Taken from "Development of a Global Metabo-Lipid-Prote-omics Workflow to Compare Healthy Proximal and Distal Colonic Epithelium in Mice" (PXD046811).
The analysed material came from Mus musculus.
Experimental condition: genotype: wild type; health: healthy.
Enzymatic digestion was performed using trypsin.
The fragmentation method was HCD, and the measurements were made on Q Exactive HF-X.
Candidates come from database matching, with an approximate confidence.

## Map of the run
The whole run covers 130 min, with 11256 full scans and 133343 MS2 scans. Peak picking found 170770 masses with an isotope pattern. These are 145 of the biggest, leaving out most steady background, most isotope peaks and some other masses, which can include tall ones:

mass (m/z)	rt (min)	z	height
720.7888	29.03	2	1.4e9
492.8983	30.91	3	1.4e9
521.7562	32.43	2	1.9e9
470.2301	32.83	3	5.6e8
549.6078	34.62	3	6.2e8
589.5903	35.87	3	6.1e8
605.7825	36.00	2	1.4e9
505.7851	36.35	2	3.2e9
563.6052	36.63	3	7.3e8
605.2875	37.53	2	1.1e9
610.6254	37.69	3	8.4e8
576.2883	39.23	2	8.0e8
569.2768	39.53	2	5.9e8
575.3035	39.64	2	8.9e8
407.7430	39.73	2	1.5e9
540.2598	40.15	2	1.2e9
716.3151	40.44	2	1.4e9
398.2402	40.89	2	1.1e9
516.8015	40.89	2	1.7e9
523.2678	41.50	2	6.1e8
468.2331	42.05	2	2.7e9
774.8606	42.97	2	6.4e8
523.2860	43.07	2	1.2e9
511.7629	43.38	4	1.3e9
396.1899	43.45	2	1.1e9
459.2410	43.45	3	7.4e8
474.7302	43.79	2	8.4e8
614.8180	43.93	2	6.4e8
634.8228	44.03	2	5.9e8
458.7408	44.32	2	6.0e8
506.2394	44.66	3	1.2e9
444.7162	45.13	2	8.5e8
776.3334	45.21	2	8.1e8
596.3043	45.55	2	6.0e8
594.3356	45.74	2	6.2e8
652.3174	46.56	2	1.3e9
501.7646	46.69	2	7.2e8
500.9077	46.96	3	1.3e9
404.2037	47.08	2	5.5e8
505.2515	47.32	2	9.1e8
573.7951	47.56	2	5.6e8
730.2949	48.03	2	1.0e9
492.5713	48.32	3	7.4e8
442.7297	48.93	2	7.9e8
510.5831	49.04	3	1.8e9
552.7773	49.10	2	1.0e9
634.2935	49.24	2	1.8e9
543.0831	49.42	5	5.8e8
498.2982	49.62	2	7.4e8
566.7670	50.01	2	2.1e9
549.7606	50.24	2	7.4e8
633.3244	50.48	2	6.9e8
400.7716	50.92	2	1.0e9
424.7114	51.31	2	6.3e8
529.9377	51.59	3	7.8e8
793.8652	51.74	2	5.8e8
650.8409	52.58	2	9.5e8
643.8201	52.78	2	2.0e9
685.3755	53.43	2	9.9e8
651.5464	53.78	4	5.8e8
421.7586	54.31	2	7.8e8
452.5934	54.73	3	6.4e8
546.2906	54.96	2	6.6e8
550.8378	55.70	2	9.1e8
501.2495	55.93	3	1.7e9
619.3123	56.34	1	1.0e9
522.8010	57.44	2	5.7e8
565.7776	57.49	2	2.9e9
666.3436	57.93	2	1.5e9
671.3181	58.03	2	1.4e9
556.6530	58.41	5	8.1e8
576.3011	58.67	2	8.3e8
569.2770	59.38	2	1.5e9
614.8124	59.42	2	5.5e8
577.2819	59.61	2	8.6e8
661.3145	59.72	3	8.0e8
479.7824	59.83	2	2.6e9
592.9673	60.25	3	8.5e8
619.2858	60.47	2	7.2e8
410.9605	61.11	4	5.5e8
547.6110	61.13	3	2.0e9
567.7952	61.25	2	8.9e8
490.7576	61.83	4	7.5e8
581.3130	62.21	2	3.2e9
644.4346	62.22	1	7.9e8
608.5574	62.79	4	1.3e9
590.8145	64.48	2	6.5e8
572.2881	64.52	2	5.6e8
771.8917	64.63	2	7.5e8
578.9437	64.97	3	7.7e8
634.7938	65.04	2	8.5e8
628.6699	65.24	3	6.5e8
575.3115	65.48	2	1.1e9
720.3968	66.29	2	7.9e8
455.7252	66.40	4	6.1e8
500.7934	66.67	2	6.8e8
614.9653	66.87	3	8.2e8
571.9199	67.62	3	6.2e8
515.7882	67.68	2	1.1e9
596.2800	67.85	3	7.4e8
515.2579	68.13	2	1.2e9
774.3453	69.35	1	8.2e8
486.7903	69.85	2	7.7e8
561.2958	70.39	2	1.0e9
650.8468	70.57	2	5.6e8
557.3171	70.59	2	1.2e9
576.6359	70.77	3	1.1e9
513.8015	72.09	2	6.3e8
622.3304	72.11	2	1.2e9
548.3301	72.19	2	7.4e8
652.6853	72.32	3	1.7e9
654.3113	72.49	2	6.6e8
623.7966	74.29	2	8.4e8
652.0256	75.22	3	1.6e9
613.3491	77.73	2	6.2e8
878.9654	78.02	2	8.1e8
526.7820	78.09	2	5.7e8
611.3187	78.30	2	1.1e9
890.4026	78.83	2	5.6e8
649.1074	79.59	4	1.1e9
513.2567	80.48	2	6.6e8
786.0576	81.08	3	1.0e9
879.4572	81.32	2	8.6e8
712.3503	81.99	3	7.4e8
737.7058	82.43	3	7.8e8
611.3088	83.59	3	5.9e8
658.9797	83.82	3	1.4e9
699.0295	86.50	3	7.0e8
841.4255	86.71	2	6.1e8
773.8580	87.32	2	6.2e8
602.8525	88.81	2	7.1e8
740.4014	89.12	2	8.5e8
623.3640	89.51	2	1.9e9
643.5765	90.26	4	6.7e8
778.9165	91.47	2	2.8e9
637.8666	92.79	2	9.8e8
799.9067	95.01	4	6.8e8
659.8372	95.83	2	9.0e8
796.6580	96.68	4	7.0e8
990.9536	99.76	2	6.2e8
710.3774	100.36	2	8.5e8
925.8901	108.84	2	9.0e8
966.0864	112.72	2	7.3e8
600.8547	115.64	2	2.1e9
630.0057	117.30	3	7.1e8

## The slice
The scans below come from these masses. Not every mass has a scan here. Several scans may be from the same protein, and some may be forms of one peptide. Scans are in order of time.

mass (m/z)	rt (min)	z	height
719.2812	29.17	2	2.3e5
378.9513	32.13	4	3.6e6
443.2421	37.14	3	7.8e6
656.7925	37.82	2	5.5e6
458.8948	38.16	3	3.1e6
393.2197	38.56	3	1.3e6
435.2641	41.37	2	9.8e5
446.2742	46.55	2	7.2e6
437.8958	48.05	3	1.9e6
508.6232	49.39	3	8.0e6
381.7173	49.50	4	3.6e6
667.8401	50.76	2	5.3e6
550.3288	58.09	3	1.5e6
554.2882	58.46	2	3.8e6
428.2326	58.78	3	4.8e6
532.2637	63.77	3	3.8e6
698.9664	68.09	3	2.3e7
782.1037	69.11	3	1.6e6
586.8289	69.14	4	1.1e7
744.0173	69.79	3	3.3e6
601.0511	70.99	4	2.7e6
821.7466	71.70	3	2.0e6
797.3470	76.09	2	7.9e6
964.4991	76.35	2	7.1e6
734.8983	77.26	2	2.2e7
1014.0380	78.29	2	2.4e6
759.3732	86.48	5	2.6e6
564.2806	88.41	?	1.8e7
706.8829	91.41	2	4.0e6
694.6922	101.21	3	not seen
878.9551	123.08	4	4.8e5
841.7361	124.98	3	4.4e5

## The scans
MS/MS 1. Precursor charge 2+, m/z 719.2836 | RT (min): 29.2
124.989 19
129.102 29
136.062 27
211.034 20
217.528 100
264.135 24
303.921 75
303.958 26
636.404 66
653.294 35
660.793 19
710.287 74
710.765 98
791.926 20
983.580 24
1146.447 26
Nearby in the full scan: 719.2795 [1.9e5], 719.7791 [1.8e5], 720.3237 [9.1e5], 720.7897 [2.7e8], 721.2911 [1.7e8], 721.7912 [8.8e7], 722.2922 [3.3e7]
Ion assignments:
ion	m/z
y10+	1146.45
y1-H2O+	129.10
a2+	264.14
parent-H2O++	710.29
parent-NH3++	710.77
First choice: QYDEDGHGMEEK
How sure: 0.60
Alternatives: something unlisted [0.40]

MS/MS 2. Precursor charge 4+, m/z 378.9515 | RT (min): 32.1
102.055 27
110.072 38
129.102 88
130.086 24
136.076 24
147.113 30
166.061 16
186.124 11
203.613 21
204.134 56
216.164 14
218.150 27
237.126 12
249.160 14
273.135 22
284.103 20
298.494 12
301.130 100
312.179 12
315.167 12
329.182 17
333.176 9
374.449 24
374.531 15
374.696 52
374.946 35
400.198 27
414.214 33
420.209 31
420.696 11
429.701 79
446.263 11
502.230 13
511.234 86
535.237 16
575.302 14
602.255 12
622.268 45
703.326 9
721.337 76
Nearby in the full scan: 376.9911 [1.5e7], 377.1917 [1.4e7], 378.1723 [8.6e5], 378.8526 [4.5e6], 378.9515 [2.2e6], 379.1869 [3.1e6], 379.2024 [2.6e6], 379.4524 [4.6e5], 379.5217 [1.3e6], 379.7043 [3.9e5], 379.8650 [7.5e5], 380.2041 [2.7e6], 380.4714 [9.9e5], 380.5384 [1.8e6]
Ion assignments:
ion	m/z
y1+	147.11
y2+	218.15
y4+	446.26
y5+	575.30
y1-H2O+	129.10
y1-NH3+	130.09
y3-H2O+	329.18
parent-H2O++++	374.45
parent-NH3++++	374.70
immonium E	102.06
immonium H	110.07
parent-NH3++++ iso1	374.95
First choice: QKGHDMKIEVEAK
How sure: 0.90
Probably co-isolated: LYHVSDSEGK (3+, m/z 378.85): y2+ 204.13, y3+ 333.18, b3+ 414.21, y4+ 420.21, y5+ 535.24, y6+ 622.27, y7+ 721.34

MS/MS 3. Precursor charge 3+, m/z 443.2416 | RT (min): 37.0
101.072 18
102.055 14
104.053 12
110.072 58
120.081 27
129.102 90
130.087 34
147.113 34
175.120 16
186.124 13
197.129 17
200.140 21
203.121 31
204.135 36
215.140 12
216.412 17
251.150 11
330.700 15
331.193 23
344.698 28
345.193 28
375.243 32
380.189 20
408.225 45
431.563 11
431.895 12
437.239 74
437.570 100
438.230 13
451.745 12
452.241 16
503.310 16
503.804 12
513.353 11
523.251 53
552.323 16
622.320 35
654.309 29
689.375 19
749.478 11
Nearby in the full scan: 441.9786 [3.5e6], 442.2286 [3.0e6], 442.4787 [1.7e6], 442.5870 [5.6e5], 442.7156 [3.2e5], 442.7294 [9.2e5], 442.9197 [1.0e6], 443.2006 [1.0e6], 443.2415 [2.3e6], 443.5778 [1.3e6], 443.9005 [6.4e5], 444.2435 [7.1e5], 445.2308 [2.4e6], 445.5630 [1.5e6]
Ion assignments:
ion	m/z
y1+	147.11
y2+	204.14
y4+	408.23
y5+	523.25
y6+	622.32
y7++	380.19
y1-H2O+	129.10
y1-NH3+	130.09
y2-H2O+	186.12
b6-NH3+	689.38
b6-H2O++	344.70
b6-NH3++	345.19
b8-H2O++	451.75
b8-NH3++	452.24
a1+	101.07
parent-H2O+++	437.24
parent-NH3+++	437.57
immonium H	110.07
immonium F	120.08
First choice: QNKVVHVN[Deamidated]GFGK
How sure: 0.99

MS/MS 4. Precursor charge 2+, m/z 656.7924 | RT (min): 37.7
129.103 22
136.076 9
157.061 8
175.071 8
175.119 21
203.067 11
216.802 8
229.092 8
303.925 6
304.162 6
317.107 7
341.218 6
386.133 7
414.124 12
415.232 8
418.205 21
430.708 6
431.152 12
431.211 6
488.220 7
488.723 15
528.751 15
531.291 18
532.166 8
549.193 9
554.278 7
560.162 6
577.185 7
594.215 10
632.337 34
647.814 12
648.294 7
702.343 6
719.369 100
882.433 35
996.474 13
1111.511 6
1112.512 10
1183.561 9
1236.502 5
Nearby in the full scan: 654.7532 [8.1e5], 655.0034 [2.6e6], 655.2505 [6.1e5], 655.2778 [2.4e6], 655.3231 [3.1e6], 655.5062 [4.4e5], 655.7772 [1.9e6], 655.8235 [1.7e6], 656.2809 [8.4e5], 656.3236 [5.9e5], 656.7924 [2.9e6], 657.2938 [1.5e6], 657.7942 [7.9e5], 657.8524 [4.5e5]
Ion assignments:
ion	m/z
y1+	175.12
y2+	304.16
y3+	418.21
y4+	531.29
y5+	632.34
y6+	719.37
y7+	882.43
y8+	996.47
b2+	203.07
b3+	317.11
b4+	431.15
b5+	594.22
y6-NH3+	702.34
b4-NH3+	414.12
b5-NH3+	577.19
a2+	175.07
internal NN	229.09
immonium Y	136.08
First choice: SDNNYSTLNER
How sure: 0.99

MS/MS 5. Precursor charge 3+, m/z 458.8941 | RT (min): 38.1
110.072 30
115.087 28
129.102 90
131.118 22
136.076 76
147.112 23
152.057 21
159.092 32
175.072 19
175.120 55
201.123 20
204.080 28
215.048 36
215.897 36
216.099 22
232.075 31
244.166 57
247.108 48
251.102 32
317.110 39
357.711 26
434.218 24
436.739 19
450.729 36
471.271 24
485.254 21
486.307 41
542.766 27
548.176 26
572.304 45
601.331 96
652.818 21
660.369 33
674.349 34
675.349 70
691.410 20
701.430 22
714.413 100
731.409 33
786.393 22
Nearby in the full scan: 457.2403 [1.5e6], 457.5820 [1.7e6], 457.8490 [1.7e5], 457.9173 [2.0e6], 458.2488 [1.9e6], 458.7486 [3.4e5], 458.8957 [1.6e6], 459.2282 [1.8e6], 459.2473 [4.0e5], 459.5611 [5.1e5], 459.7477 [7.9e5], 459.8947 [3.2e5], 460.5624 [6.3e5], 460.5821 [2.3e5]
Ion assignments:
ion	m/z
y1+	147.11
y2+	244.17
y4+	486.31
y5+	601.33
y6+	714.41
y6++	357.71
y9++	471.27
y11++	572.30
b2+	232.08
b6+	548.18
y1-H2O+	129.10
a2+	204.08
internal DSGG	317.11
First choice: AC[Carbamidomethyl]DSGGILDNKPK
How sure: 0.99

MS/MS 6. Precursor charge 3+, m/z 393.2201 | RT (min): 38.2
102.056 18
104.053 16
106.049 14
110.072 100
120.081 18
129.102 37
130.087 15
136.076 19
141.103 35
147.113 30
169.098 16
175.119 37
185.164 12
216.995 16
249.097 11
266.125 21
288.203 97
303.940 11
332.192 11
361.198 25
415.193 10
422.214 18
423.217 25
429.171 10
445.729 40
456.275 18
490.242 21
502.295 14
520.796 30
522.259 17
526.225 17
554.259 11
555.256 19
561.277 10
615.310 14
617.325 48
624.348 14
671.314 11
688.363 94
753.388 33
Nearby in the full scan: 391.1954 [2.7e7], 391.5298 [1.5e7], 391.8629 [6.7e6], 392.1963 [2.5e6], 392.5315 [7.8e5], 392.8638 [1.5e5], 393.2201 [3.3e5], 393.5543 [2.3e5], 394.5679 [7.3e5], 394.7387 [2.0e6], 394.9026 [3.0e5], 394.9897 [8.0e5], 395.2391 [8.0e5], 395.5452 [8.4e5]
Ion assignments:
ion	m/z
y1+	175.12
y2+	288.20
y8++	456.28
y9++	520.80
b8++	445.73
b2-H2O+	249.10
immonium E	102.06
immonium H	110.07
First choice: HEARPLADLR
How sure: 0.90

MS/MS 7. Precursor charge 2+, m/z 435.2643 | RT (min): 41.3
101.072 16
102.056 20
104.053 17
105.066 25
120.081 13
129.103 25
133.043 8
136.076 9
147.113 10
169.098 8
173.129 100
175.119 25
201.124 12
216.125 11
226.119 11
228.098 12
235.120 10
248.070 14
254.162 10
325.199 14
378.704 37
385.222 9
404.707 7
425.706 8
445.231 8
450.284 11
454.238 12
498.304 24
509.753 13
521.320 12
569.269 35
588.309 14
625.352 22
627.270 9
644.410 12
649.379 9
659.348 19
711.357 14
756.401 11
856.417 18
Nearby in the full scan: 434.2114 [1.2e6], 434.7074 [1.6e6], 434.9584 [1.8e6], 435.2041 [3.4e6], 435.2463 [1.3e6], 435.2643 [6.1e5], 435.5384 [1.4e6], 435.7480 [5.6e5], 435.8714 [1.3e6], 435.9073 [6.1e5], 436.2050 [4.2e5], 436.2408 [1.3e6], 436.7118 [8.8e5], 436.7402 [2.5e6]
Ion assignments:
ion	m/z
y1+	147.11
b4+	454.24
y1-H2O+	129.10
a1+	101.07
First choice: QLPDLRK
How sure: 0.45
Alternatives: something unlisted [0.55]
Probably co-isolated: RPAEDMEEEQAFKR (4+, m/z 434.71): y1+ 175.12, b2+ 254.16, b3+ 325.20, y3+ 450.28, y4+ 521.32, b5+ 569.27, y5+ 649.38

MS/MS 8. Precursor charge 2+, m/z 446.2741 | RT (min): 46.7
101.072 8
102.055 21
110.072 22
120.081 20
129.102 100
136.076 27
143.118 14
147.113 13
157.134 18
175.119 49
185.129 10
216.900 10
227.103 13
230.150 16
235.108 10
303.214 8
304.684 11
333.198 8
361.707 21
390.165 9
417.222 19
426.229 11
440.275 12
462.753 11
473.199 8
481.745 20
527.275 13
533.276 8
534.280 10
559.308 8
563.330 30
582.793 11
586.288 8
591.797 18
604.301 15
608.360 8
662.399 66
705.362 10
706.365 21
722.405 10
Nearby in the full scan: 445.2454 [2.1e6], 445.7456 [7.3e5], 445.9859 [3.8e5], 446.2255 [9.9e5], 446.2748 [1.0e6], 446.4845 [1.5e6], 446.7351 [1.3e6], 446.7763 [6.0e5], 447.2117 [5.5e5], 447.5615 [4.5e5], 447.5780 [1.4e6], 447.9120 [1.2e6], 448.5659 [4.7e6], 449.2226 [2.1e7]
Ion assignments:
ion	m/z
y1+	175.12
y4+	563.33
y5+	662.40
b2+	230.15
immonium Q	101.07
immonium F	120.08
First choice: TKVFQLR
How sure: 0.90
Probably co-isolated: LPEYTLSQEGGPAHKR (4+, m/z 446.49): y2+ 303.21, y3+ 440.28, b5+ 604.30, y5+ 608.36, y7+ 722.41

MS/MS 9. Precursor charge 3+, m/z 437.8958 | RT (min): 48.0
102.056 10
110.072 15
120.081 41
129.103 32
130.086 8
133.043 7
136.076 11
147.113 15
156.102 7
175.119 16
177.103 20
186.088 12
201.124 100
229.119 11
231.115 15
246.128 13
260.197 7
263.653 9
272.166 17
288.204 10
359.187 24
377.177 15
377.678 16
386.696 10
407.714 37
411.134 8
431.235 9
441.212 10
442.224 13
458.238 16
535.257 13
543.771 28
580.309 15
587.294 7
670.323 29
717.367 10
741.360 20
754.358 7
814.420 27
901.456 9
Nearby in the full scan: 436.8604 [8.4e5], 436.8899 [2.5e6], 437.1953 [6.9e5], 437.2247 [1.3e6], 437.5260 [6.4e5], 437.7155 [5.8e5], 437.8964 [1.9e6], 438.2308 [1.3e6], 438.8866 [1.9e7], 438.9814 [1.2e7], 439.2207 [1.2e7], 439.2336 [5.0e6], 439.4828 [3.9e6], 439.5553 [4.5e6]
Ion assignments:
ion	m/z
y1+	147.11
y2+	260.20
y5+	670.32
y6+	741.36
b4+	458.24
y1-H2O+	129.10
y1-NH3+	130.09
b4-NH3+	441.21
immonium C(cam)	133.04
immonium Y	136.08
First choice: TKNNLASC[Carbamidomethyl]YLK
How sure: 0.99
Probably co-isolated: DIANSPHELYR (3+, m/z 438.89): y1+ 175.12, b2+ 229.12, y4+ 580.31, y5+ 717.37, y6+ 814.42, y7+ 901.46

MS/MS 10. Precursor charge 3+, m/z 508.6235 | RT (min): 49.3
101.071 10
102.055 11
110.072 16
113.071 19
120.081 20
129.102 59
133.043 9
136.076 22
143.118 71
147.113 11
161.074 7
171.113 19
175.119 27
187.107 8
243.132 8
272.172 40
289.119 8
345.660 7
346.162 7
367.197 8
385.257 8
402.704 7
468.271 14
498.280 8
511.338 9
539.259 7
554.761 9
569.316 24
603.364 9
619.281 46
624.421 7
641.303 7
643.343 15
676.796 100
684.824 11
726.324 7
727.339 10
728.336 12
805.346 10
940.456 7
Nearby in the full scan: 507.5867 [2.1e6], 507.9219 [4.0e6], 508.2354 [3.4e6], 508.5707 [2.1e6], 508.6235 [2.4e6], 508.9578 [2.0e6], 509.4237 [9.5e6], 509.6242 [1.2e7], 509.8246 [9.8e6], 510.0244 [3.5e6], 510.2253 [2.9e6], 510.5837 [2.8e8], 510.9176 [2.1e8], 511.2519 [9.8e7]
Ion assignments:
ion	m/z
y1+	175.12
y4+	468.27
y5+	569.32
immonium E	102.06
immonium H	110.07
First choice: IKGIVEESVTGVHR
How sure: 0.60
Alternatives: LRQLLEQPQAEAK [0.05]; something unlisted [0.35]
The fragments do not clearly separate these candidates.

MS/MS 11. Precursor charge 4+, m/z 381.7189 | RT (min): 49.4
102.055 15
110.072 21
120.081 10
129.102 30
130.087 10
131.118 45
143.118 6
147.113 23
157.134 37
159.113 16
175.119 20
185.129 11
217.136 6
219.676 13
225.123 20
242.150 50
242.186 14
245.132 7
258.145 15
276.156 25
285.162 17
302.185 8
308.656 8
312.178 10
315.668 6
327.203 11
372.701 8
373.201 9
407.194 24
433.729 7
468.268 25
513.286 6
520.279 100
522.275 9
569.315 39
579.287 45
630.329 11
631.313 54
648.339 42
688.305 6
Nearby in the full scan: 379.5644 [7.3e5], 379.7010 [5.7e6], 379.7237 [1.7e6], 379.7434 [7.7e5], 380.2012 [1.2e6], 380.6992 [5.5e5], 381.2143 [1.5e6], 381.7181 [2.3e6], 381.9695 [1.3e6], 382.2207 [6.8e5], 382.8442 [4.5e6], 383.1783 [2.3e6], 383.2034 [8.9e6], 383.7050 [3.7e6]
Ion assignments:
ion	m/z
y1+	175.12
y2+	312.18
y4+	468.27
y5+	569.32
y5++	285.16
b2+	242.19
y5-H2O++	276.16
y8-H2O++	433.73
internal VTG	258.15
immonium E	102.06
immonium H	110.07
First choice: IKGIVEESVTGVHR
How sure: 0.90

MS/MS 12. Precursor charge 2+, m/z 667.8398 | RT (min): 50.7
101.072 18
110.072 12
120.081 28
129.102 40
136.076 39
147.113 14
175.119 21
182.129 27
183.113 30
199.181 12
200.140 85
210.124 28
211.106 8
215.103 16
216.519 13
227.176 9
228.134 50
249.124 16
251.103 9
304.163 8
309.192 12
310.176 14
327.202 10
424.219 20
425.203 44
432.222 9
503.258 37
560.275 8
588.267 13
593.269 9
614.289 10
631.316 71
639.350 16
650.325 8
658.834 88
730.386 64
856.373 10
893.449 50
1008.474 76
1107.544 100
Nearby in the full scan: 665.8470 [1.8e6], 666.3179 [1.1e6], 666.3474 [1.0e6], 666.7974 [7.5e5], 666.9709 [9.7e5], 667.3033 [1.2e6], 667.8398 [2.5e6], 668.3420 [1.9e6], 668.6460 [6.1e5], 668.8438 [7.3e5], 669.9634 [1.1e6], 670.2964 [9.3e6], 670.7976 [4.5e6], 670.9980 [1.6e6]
Ion assignments:
ion	m/z
y1+	175.12
y2+	304.16
y3+	432.22
y4+	503.26
y5+	631.32
y6+	730.39
y7+	893.45
y8+	1008.47
y9+	1107.54
b2+	228.13
b3+	327.20
y5-NH3+	614.29
b2-H2O+	210.12
b2-NH3+	211.11
b3-H2O+	309.19
b3-NH3+	310.18
b4-H2O+	424.22
b4-NH3+	425.20
b5-NH3+	588.27
a1+	101.07
a2+	200.14
parent-H2O++	658.83
internal VD	215.10
immonium Y	136.08
First choice: QVVDYVQAQER
How sure: 0.99

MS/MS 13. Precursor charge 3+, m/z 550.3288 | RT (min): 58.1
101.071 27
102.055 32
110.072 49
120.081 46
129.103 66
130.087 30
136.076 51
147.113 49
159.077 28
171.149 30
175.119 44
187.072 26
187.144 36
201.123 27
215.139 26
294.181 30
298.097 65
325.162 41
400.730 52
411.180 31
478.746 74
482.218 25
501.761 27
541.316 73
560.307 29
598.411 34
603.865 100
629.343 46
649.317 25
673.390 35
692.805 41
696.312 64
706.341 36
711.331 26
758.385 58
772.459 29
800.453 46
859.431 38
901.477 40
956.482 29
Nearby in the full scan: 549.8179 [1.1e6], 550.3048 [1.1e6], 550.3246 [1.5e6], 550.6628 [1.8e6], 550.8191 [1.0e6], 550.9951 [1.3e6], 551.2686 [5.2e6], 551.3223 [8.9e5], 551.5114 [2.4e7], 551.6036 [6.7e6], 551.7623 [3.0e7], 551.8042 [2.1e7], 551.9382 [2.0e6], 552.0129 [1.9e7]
Ion assignments:
ion	m/z
y1+	147.11
y11++	603.87
b2+	215.14
y1-H2O+	129.10
y1-NH3+	130.09
a2+	187.14
immonium E	102.06
immonium H	110.07
First choice: LTEVPALVHKDTVVK
How sure: 0.60
Alternatives: something unlisted [0.40]
Probably co-isolated: C[Carbamidomethyl]HLAVDPTEYYKR (3+, m/z 551.27): y1+ 175.12, b2+ 298.10, b3+ 411.18, b4+ 482.22, y4+ 629.34, b6+ 696.31, y5+ 758.39, y6+ 859.43, y7+ 956.48

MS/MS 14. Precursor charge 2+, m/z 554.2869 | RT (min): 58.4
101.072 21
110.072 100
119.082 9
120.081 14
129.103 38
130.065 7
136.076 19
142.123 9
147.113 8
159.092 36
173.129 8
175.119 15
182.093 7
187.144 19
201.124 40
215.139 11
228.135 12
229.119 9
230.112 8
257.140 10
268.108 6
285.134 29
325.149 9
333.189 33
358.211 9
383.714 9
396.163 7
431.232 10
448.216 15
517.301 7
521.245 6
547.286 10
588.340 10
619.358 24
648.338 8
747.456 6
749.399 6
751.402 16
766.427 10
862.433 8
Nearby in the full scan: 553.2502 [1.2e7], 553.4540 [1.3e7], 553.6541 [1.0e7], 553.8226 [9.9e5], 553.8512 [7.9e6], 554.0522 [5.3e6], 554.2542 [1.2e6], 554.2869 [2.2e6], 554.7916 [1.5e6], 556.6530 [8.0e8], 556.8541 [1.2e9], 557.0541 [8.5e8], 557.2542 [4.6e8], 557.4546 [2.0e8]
Ion assignments:
ion	m/z
y1+	147.11
y4+	517.30
y5+	588.34
y6+	751.40
b2+	229.12
y1-H2O+	129.10
y7-NH3+	862.43
y7-H2O++	431.23
a2+	201.12
immonium Q	101.07
immonium Y	136.08
First choice: DLQYALQEK
How sure: 0.99

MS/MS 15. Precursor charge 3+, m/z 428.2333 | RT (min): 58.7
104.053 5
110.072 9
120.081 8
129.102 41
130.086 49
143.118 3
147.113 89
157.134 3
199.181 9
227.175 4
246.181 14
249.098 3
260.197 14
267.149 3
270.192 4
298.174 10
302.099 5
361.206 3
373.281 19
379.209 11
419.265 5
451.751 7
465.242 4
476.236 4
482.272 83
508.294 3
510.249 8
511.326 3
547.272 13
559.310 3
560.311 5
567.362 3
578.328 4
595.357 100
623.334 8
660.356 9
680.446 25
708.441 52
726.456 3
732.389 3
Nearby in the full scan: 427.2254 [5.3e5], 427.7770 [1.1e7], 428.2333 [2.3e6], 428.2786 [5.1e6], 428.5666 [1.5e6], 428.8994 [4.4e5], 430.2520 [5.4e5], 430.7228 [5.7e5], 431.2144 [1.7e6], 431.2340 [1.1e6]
Ion assignments:
ion	m/z
y1+	147.11
y2+	246.18
y3+	361.21
y4+	476.24
y5+	547.27
y6+	660.36
b3+	379.21
b4+	510.25
b5+	623.33
y1-H2O+	129.10
y1-NH3+	130.09
internal ADD	302.10
immonium M	104.05
immonium H	110.07
First choice: LQHMILADDVK
How sure: 0.99
Probably co-isolated: RLPDLIK (2+, m/z 427.78): y2+ 260.20, b2+ 270.19, y3+ 373.28, b4+ 482.27, b5+ 595.36, b6+ 708.44

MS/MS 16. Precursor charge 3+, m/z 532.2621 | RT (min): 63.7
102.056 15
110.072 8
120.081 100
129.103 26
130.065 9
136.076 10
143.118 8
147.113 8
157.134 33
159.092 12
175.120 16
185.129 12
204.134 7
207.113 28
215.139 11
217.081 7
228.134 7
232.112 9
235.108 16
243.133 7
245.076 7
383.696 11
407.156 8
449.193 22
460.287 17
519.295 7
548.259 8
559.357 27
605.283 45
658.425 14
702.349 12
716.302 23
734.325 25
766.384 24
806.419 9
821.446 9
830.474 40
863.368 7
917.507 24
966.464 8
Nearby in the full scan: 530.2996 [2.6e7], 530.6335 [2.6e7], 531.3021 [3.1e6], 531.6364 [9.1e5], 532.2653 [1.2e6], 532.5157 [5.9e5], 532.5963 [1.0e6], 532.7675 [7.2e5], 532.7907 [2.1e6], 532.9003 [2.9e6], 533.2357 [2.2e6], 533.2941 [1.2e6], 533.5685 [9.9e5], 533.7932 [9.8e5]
Ion assignments:
ion	m/z
y1+	175.12
y6+	766.38
y6++	383.70
y8+	966.46
b2+	185.13
a2+	157.13
immonium E	102.06
immonium H	110.07
First choice: ALDESLAEPHLEDR
How sure: 0.90
Probably co-isolated: FSGDVVLTAR (2+, m/z 532.79): b2+ 235.11, b4+ 407.16, y4+ 460.29, y5+ 559.36, y6+ 658.43, y8+ 830.47, y9+ 917.51

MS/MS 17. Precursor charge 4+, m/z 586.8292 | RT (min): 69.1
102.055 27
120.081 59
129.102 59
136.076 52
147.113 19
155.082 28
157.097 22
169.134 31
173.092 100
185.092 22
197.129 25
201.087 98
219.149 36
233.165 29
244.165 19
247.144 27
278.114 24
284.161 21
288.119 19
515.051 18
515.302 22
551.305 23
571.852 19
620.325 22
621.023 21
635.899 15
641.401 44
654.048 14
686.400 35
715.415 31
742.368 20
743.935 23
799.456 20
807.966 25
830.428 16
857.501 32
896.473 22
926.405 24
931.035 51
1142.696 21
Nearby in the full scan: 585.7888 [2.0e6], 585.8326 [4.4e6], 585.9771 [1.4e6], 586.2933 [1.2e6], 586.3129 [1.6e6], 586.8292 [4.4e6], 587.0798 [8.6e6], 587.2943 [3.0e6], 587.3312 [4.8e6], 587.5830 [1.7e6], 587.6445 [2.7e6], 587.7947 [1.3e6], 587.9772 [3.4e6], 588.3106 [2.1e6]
Ion assignments:
ion	m/z
y1+	147.11
y4++	244.17
y6+	641.40
y10+	1142.70
y10++	571.85
y11++	635.90
y13++	743.94
y14++	807.97
y15++	857.50
y16++	931.04
y16+++	621.02
y17+++	654.05
y18+++	686.40
y18++++	515.05
y19+++	715.42
b2+	201.09
b3+	288.12
y1-H2O+	129.10
y14-NH3++	799.46
a2+	173.09
internal PG	155.08
internal SP-CO	157.10
internal PV-CO	169.13
internal SP	185.09
internal PV	197.13
internal VF-CO	219.15
internal VF	247.14
internal SPV	284.16
immonium E	102.06
immonium F	120.08
immonium Y	136.08
y18++++ iso1	515.30
First choice: AESPVFVQTDKPIYKPGQIVK
How sure: 0.99

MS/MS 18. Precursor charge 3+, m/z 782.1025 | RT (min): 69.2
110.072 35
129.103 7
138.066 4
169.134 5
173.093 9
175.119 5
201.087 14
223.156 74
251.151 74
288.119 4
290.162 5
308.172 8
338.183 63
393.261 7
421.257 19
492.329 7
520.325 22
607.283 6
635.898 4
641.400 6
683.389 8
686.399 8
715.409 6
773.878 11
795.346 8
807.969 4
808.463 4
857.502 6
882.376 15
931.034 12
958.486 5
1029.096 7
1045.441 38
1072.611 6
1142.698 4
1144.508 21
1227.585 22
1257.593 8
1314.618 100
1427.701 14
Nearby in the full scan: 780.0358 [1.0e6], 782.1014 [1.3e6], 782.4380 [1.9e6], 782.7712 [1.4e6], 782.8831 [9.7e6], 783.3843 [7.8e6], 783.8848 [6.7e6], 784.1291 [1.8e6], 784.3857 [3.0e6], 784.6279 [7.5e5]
Same neutral mass as scan 17, at another charge and at about the same time. Shared peaks include scan 17's y6+, y10+, y11++, y14++, y15++, y16++, y18+++ and y19+++.
Ion assignments:
ion	m/z
y6+	641.40
y10+	1142.70
y11++	635.90
y14++	807.97
y15++	857.50
y16++	931.03
y18++	1029.10
y18+++	686.40
y19++	1072.61
y19+++	715.41
b2+	201.09
b3+	288.12
y1-H2O+	129.10
a2+	173.09
First choice: AESPVFVQTDKPIYKPGQIVK
How sure: 0.90

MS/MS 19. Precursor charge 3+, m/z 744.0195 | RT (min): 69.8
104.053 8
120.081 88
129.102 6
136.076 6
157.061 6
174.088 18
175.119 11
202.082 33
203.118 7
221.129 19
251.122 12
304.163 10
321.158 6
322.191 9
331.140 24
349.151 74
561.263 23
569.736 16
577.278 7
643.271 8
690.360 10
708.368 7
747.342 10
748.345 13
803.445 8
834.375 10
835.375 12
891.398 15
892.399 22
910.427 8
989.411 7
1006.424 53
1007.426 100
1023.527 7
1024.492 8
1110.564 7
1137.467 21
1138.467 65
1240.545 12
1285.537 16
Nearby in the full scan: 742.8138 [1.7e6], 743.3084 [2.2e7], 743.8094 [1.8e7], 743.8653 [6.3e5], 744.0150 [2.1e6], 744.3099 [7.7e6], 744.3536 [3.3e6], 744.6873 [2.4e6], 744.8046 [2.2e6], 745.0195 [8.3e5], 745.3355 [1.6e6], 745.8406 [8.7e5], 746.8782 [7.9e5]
Ion assignments:
ion	m/z
y5+	577.28
y6+	690.36
y7+	803.45
y9+	1023.53
y10+	1110.56
y1-H2O+	129.10
b2-H2O++	120.08
immonium M	104.05
immonium Y	136.08
First choice: QKENGC[Carbamidomethyl]FQQSGYLLNNAMK
How sure: 0.90
Probably co-isolated: NSFMNGSWGAEER (2+, m/z 742.82): y1+ 175.12, b2+ 202.08, y2+ 304.16, b3+ 349.15, y5+ 561.26, y6+ 747.34, y7+ 834.38, y8+ 891.40

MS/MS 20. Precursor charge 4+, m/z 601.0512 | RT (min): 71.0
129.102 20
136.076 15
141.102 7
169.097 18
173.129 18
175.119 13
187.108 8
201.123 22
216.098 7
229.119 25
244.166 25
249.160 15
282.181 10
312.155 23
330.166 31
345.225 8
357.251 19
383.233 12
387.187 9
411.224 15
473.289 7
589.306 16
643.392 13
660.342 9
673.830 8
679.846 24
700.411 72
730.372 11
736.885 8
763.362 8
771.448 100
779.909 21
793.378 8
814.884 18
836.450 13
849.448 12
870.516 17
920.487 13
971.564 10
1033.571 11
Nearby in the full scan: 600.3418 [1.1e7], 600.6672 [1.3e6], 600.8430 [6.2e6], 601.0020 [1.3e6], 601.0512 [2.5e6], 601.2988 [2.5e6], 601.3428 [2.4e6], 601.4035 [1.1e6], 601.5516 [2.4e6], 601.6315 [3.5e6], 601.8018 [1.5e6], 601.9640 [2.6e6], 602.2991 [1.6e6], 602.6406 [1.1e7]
Ion assignments:
ion	m/z
y1+	175.12
y5+	589.31
y6+	660.34
y12++	736.89
b12++	814.88
First choice: RLC[Carbamidomethyl]QENQWLRDELAGTQQR
How sure: 0.90
Probably co-isolated: LDTVAGGLQGLR (2+, m/z 600.34): b2+ 229.12, b3+ 330.17, y3+ 345.23, y6+ 643.39, y7+ 700.41, y8+ 771.45, y9+ 870.52, y10+ 971.56

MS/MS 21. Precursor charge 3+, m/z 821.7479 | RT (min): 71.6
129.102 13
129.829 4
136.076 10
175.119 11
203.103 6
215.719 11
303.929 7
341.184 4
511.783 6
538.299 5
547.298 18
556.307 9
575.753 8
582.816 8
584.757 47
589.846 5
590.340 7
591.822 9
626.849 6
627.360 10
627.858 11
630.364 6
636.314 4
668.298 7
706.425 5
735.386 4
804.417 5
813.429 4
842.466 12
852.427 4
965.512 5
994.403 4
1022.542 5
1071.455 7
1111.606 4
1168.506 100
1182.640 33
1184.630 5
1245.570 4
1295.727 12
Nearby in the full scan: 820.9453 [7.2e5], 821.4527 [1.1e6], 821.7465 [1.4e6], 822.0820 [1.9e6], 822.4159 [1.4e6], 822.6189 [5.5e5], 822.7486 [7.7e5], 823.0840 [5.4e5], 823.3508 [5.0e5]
Ion assignments:
ion	m/z
y1+	175.12
y5+	668.30
y9+	1071.46
y10+	1168.51
y10++	584.76
b8+	842.47
b11+	1111.61
b11++	556.31
b12+	1182.64
b12++	591.82
b13+	1295.73
y10-H2O++	575.75
b10-H2O+	1022.54
b10-H2O++	511.78
b11-H2O++	547.30
b12-H2O++	582.82
internal TT	203.10
internal APTA	341.18
immonium Y	136.08
First choice: KTPIETTAPTAAIPGTNMYNTDR
How sure: 0.90

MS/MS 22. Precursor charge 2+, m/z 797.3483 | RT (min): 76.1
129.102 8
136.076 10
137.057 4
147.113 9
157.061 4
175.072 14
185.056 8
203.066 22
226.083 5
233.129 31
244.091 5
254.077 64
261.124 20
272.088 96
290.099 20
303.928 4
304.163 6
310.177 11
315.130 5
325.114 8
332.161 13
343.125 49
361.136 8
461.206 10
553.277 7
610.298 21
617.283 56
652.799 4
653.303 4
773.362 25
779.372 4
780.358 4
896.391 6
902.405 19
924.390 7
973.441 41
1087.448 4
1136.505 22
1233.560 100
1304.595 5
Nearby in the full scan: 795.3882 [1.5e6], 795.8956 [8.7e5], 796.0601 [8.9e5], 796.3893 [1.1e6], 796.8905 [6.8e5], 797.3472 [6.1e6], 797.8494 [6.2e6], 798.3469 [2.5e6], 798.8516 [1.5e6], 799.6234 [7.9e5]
Ion assignments:
ion	m/z
y1+	147.11
y2+	310.18
y4+	553.28
y5+	610.30
y6+	773.36
y7+	902.41
y8+	973.44
y9+	1136.51
y10+	1233.56
y10++	617.28
y11+	1304.60
y11++	652.80
b2+	203.07
b3+	290.10
b4+	361.14
y1-H2O+	129.10
b2-H2O+	185.06
b3-H2O+	272.09
b4-H2O+	343.13
a2+	175.07
internal PY-CO	233.13
internal PY	261.12
internal APY	332.16
internal PYAE	461.21
immonium Y	136.08
y11++ iso1	653.30
First choice: DSSAPYAEYGGWYK
How sure: 0.99

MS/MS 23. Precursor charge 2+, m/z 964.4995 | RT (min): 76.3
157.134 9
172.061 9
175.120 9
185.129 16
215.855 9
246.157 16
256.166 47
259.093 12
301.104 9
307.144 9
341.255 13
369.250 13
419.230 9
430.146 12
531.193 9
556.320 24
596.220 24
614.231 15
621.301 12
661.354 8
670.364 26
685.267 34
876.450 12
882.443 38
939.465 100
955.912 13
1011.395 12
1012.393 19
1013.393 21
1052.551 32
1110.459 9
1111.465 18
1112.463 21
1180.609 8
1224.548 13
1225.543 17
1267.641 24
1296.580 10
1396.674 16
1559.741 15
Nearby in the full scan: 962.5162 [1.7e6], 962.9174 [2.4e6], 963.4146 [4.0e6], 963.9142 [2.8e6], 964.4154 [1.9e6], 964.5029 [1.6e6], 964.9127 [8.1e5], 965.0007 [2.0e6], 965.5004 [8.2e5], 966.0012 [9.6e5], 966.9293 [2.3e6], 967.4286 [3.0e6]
Ion assignments:
ion	m/z
y1+	175.12
y2+	246.16
y5+	556.32
y6+	670.36
y8+	882.44
y9+	939.47
y10+	1052.55
y11+	1180.61
y12+	1267.64
y13+	1396.67
y14+	1559.74
b2+	185.13
b3+	256.17
b4+	369.25
b6+	661.35
b8+	876.45
a2+	157.13
a4+	341.26
First choice: ALAIYESQLGPDNPNVAR
How sure: 0.99

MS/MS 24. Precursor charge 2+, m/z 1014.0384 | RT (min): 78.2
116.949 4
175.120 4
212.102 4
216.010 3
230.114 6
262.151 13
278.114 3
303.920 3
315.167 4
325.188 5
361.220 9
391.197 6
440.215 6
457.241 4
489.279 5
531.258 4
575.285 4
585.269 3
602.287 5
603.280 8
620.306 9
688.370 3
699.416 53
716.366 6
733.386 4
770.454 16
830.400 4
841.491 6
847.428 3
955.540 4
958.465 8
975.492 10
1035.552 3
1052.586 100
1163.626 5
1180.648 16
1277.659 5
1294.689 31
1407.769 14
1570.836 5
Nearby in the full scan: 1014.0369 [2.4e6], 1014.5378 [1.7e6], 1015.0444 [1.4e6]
Ion assignments:
ion	m/z
y1+	175.12
y2+	262.15
y3+	361.22
y4+	489.28
y6+	699.42
y7+	770.45
y8+	841.49
y9+	955.54
y10+	1052.59
y11+	1180.65
y12+	1294.69
y13+	1407.77
y14+	1570.84
b3+	230.11
b5+	457.24
b6+	620.31
b7+	733.39
b8+	847.43
b9+	975.49
y10-NH3+	1035.55
y11-NH3+	1163.63
y12-NH3+	1277.66
b3-H2O+	212.10
b4-H2O+	325.19
b5-NH3+	440.22
b6-NH3+	603.28
b7-NH3+	716.37
b8-NH3+	830.40
b9-NH3+	958.47
internal NY	278.11
internal SLN	315.17
internal LNY	391.20
First choice: AASLNYLNQPNAAPLQVSR
How sure: 0.99

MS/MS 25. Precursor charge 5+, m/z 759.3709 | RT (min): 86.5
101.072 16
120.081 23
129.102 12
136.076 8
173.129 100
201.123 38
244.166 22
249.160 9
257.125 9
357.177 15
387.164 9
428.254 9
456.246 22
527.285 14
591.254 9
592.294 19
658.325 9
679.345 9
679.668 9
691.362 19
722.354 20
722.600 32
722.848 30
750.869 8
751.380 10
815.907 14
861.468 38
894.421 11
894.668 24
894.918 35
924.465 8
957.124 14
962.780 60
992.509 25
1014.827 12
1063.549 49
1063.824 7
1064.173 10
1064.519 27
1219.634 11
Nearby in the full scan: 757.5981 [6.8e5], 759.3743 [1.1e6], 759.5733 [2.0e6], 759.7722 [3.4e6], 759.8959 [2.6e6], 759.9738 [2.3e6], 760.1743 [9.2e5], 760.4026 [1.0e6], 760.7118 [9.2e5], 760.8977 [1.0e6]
Ion assignments:
ion	m/z
y2+	244.17
y15++	815.91
y27+++	1014.83
b2+	201.12
b7+	751.38
y1-H2O+	129.10
a2+	173.13
internal QGA	257.13
immonium Q	101.07
immonium F	120.08
immonium Y	136.08
First choice: TVQGAFFGVPVYKDHENC[Carbamidomethyl]ISGEDITHNGIVYTPK
How sure: 0.60
Alternatives: something unlisted [0.40]
Probably co-isolated: ADIGVAMGIVGSDVSK (2+, m/z 759.90): b4+ 357.18, b5+ 456.25, b6+ 527.29, y6+ 592.29, b7+ 658.33, y7+ 691.36, y9+ 861.47, y10+ 992.51, y11+ 1063.55, y13+ 1219.63

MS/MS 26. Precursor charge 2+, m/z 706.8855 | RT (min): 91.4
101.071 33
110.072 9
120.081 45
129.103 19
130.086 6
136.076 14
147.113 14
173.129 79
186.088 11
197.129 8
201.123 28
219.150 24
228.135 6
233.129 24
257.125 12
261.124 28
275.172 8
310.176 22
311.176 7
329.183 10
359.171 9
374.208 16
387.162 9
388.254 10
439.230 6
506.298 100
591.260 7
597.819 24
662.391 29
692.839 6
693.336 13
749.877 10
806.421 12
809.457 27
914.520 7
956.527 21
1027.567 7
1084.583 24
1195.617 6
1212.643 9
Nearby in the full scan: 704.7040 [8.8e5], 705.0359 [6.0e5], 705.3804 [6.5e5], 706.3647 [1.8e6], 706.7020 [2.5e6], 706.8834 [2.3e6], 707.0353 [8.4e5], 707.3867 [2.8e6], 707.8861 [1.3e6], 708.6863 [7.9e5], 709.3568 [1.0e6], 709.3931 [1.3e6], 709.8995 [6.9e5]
Ion assignments:
ion	m/z
y1+	147.11
y2+	310.18
y4+	506.30
y6+	662.39
y7+	809.46
y8+	956.53
y9+	1027.57
y10+	1084.58
y11+	1212.64
b2+	201.12
b3+	329.18
y1-H2O+	129.10
y1-NH3+	130.09
y11-NH3+	1195.62
b3-H2O+	311.18
b5-H2O+	439.23
a2+	173.13
internal QG	186.09
internal VP	197.13
internal VQ	228.14
internal QGA	257.13
immonium Q	101.07
immonium F	120.08
immonium Y	136.08
First choice: TVQGAFFGVPVYK
How sure: 0.99

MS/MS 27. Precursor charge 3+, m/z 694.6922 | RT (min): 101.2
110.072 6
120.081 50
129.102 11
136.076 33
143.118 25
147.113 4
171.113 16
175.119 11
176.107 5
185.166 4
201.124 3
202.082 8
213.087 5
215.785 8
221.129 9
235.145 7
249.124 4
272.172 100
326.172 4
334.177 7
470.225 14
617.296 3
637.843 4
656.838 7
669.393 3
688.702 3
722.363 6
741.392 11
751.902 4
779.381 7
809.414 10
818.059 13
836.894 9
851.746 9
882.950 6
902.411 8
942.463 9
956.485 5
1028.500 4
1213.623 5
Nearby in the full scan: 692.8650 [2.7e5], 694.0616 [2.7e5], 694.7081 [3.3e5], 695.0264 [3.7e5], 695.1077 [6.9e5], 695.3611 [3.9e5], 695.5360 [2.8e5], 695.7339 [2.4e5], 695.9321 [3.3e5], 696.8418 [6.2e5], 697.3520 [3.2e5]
Ion assignments:
ion	m/z
y1+	175.12
y12++	637.84
y14++	751.90
y15++	809.41
y16++	882.95
y17++	956.49
b2+	171.11
a2+	143.12
immonium F	120.08
First choice: AVFFDLDNTLIDTAGASRR
How sure: 0.90

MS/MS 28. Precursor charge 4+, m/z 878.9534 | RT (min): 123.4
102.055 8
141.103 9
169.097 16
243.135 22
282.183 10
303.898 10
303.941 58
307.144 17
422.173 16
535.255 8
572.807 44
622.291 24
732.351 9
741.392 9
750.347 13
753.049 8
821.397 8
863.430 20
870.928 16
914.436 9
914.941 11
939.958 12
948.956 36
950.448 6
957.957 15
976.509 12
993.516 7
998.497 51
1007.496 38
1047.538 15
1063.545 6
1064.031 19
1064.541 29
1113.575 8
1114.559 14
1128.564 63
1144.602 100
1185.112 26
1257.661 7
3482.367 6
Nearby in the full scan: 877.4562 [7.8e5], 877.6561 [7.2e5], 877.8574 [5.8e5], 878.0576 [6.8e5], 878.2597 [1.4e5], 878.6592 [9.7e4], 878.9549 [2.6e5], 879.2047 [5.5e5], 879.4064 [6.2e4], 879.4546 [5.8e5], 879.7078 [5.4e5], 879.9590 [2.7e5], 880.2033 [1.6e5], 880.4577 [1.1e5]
Ion assignments:
ion	m/z
y2+	307.14
y3+	422.17
y4+	535.26
y5+	622.29
y6+	750.35
y7+	863.43
y8+	976.51
y9+	1047.54
y10+	1144.60
y10++	572.81
b11+	1113.58
b15++	821.40
b16++	870.93
b17++	914.44
b18++	957.96
b19++	1007.50
b20++	1064.03
b21++	1128.56
b22++	1185.11
b28+++	993.52
y13-H2O++	741.39
b18-H2O++	948.96
b19-H2O++	998.50
internal PA-CO	141.10
internal PA	169.10
internal LE	243.14
internal LPA	282.18
immonium E	102.06
b17++ iso1	914.94
b20++ iso1	1064.54
First choice: SGRVPLTSSPMPHYMVSSVLELPALLQSIDC[Carbamidomethyl]K
How sure: 0.99

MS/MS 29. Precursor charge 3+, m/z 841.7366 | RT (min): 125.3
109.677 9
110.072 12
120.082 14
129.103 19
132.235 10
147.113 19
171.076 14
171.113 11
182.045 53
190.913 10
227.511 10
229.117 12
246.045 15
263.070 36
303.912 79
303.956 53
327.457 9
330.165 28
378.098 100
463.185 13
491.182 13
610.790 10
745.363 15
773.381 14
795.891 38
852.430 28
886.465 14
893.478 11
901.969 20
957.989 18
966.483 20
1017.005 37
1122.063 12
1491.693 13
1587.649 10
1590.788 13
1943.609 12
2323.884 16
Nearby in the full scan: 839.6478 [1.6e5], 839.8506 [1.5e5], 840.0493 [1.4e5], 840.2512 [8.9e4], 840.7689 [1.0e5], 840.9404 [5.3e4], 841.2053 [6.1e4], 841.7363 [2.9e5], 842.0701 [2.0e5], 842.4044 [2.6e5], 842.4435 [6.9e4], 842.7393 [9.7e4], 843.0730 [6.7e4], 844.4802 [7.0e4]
Ion assignments:
ion	m/z
y1+	147.11
y7+	773.38
y8+	886.47
y13++	745.36
y14+	1590.79
y14++	795.89
y15++	852.43
y16++	901.97
y17++	966.48
y18++	1017.01
b2+	263.07
b3+	378.10
b4+	491.18
y1-H2O+	129.10
y20-H2O++	1122.06
a4+	463.19
internal DL	229.12
internal DLT	330.17
immonium H	110.07
First choice: DM[Oxidation]DLTEVITGTLW[Dioxidation]NLSSHDSIK
How sure: 0.85
Alternatives: something unlisted [0.15]

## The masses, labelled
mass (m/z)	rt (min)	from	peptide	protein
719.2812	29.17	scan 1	QYDEDGHGMEEK (uncertain)	Klc4, if the peptide is right
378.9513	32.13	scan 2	QKGHDMKIEVEAK	Pzp
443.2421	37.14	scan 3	QNKVVHVN[Deamidated]GFGK	Dld
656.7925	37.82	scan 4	SDNNYSTLNER	a variant or close relative of Ctnnd1
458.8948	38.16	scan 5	AC[Carbamidomethyl]DSGGILDNKPK	Cdhr2
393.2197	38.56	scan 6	HEARPLADLR	Pml
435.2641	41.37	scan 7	QLPDLRK (only a guess)	Helz2, if the peptide is right
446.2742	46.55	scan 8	TKVFQLR	Pzp
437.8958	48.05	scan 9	TKNNLASC[Carbamidomethyl]YLK	Klc4 (or a close relative)
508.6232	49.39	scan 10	IKGIVEESVTGVHR (uncertain)	Ahcyl2, if the peptide is right
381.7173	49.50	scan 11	IKGIVEESVTGVHR	Ahcyl2
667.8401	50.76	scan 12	QVVDYVQAQER	Pml
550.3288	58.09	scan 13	LTEVPALVHKDTVVK (uncertain)	Pzp, if the peptide is right
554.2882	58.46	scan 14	DLQYALQEK	Prkg1
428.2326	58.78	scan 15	LQHMILADDVK	Nanp
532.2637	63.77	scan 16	ALDESLAEPHLEDR	Pml
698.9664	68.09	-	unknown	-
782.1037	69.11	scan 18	AESPVFVQTDKPIYKPGQIVK	Pzp
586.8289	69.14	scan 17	AESPVFVQTDKPIYKPGQIVK	Pzp
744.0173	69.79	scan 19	QKENGC[Carbamidomethyl]FQQSGYLLNNAMK	Pzp
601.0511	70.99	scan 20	RLC[Carbamidomethyl]QENQWLRDELAGTQQR	Klc4
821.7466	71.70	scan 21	KTPIETTAPTAAIPGTNMYNTDR	Cdhr2
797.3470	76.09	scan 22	DSSAPYAEYGGWYK	Klc4
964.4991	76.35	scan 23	ALAIYESQLGPDNPNVAR	Klc4
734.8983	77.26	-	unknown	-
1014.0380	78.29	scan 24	AASLNYLNQPNAAPLQVSR	Klc4
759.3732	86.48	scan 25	TVQGAFFGVPVYKDHENC[Carbamidomethyl]ISGEDITHNGIVYTPK (uncertain)	Pzp, if the peptide is right
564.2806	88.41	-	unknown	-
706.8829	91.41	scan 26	TVQGAFFGVPVYK	Pzp
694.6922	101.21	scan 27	AVFFDLDNTLIDTAGASRR	Nanp
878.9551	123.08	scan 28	SGRVPLTSSPMPHYMVSSVLELPALLQSIDC[Carbamidomethyl]K	Nanp
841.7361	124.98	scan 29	DM[Oxidation]DLTEVITGTLW[Dioxidation]NLSSHDSIK	Ctnnd1

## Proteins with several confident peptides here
- Scans 2, 8, 17, 18, 19 and 26: 5 peptides of Pregnancy zone protein (Pzp, Q61838). These scans cover residues 123-143, 305-324, 625-637 and 1087-1105 of its 1495 residues. Scans 13 and 25 may belong here too.
- Scans 4 and 29: 2 peptides of Catenin delta-1 (Ctnnd1, P30999) or of its close relatives.
- Scans 5 and 21: 2 peptides of Cadherin-related family member 2 (Cdhr2, E9Q7P9). These scans cover residues 206-218 and 1194-1216 of its 1308 residues.
- Scans 6, 12 and 16: 3 peptides of Protein PML (Pml, Q60953). These scans cover residues 166-175, 289-299 and 605-618 of its 885 residues.
- Scans 9, 20, 22, 23 and 24: 5 peptides of Kinesin light chain 4 (Klc4, Q9DBS5). These scans cover residues 111-129, 363-391, 441-454 and 588-606 of its 619 residues. 1 of the peptides could also come from a close relative. Scan 1 may belong here too.
- Scans 15, 27 and 28: 3 peptides of N-acylneuraminate-9-phosphatase (Nanp, Q9CPT3). These scans cover residues 8-26, 105-115 and 212-243 of its 248 residues.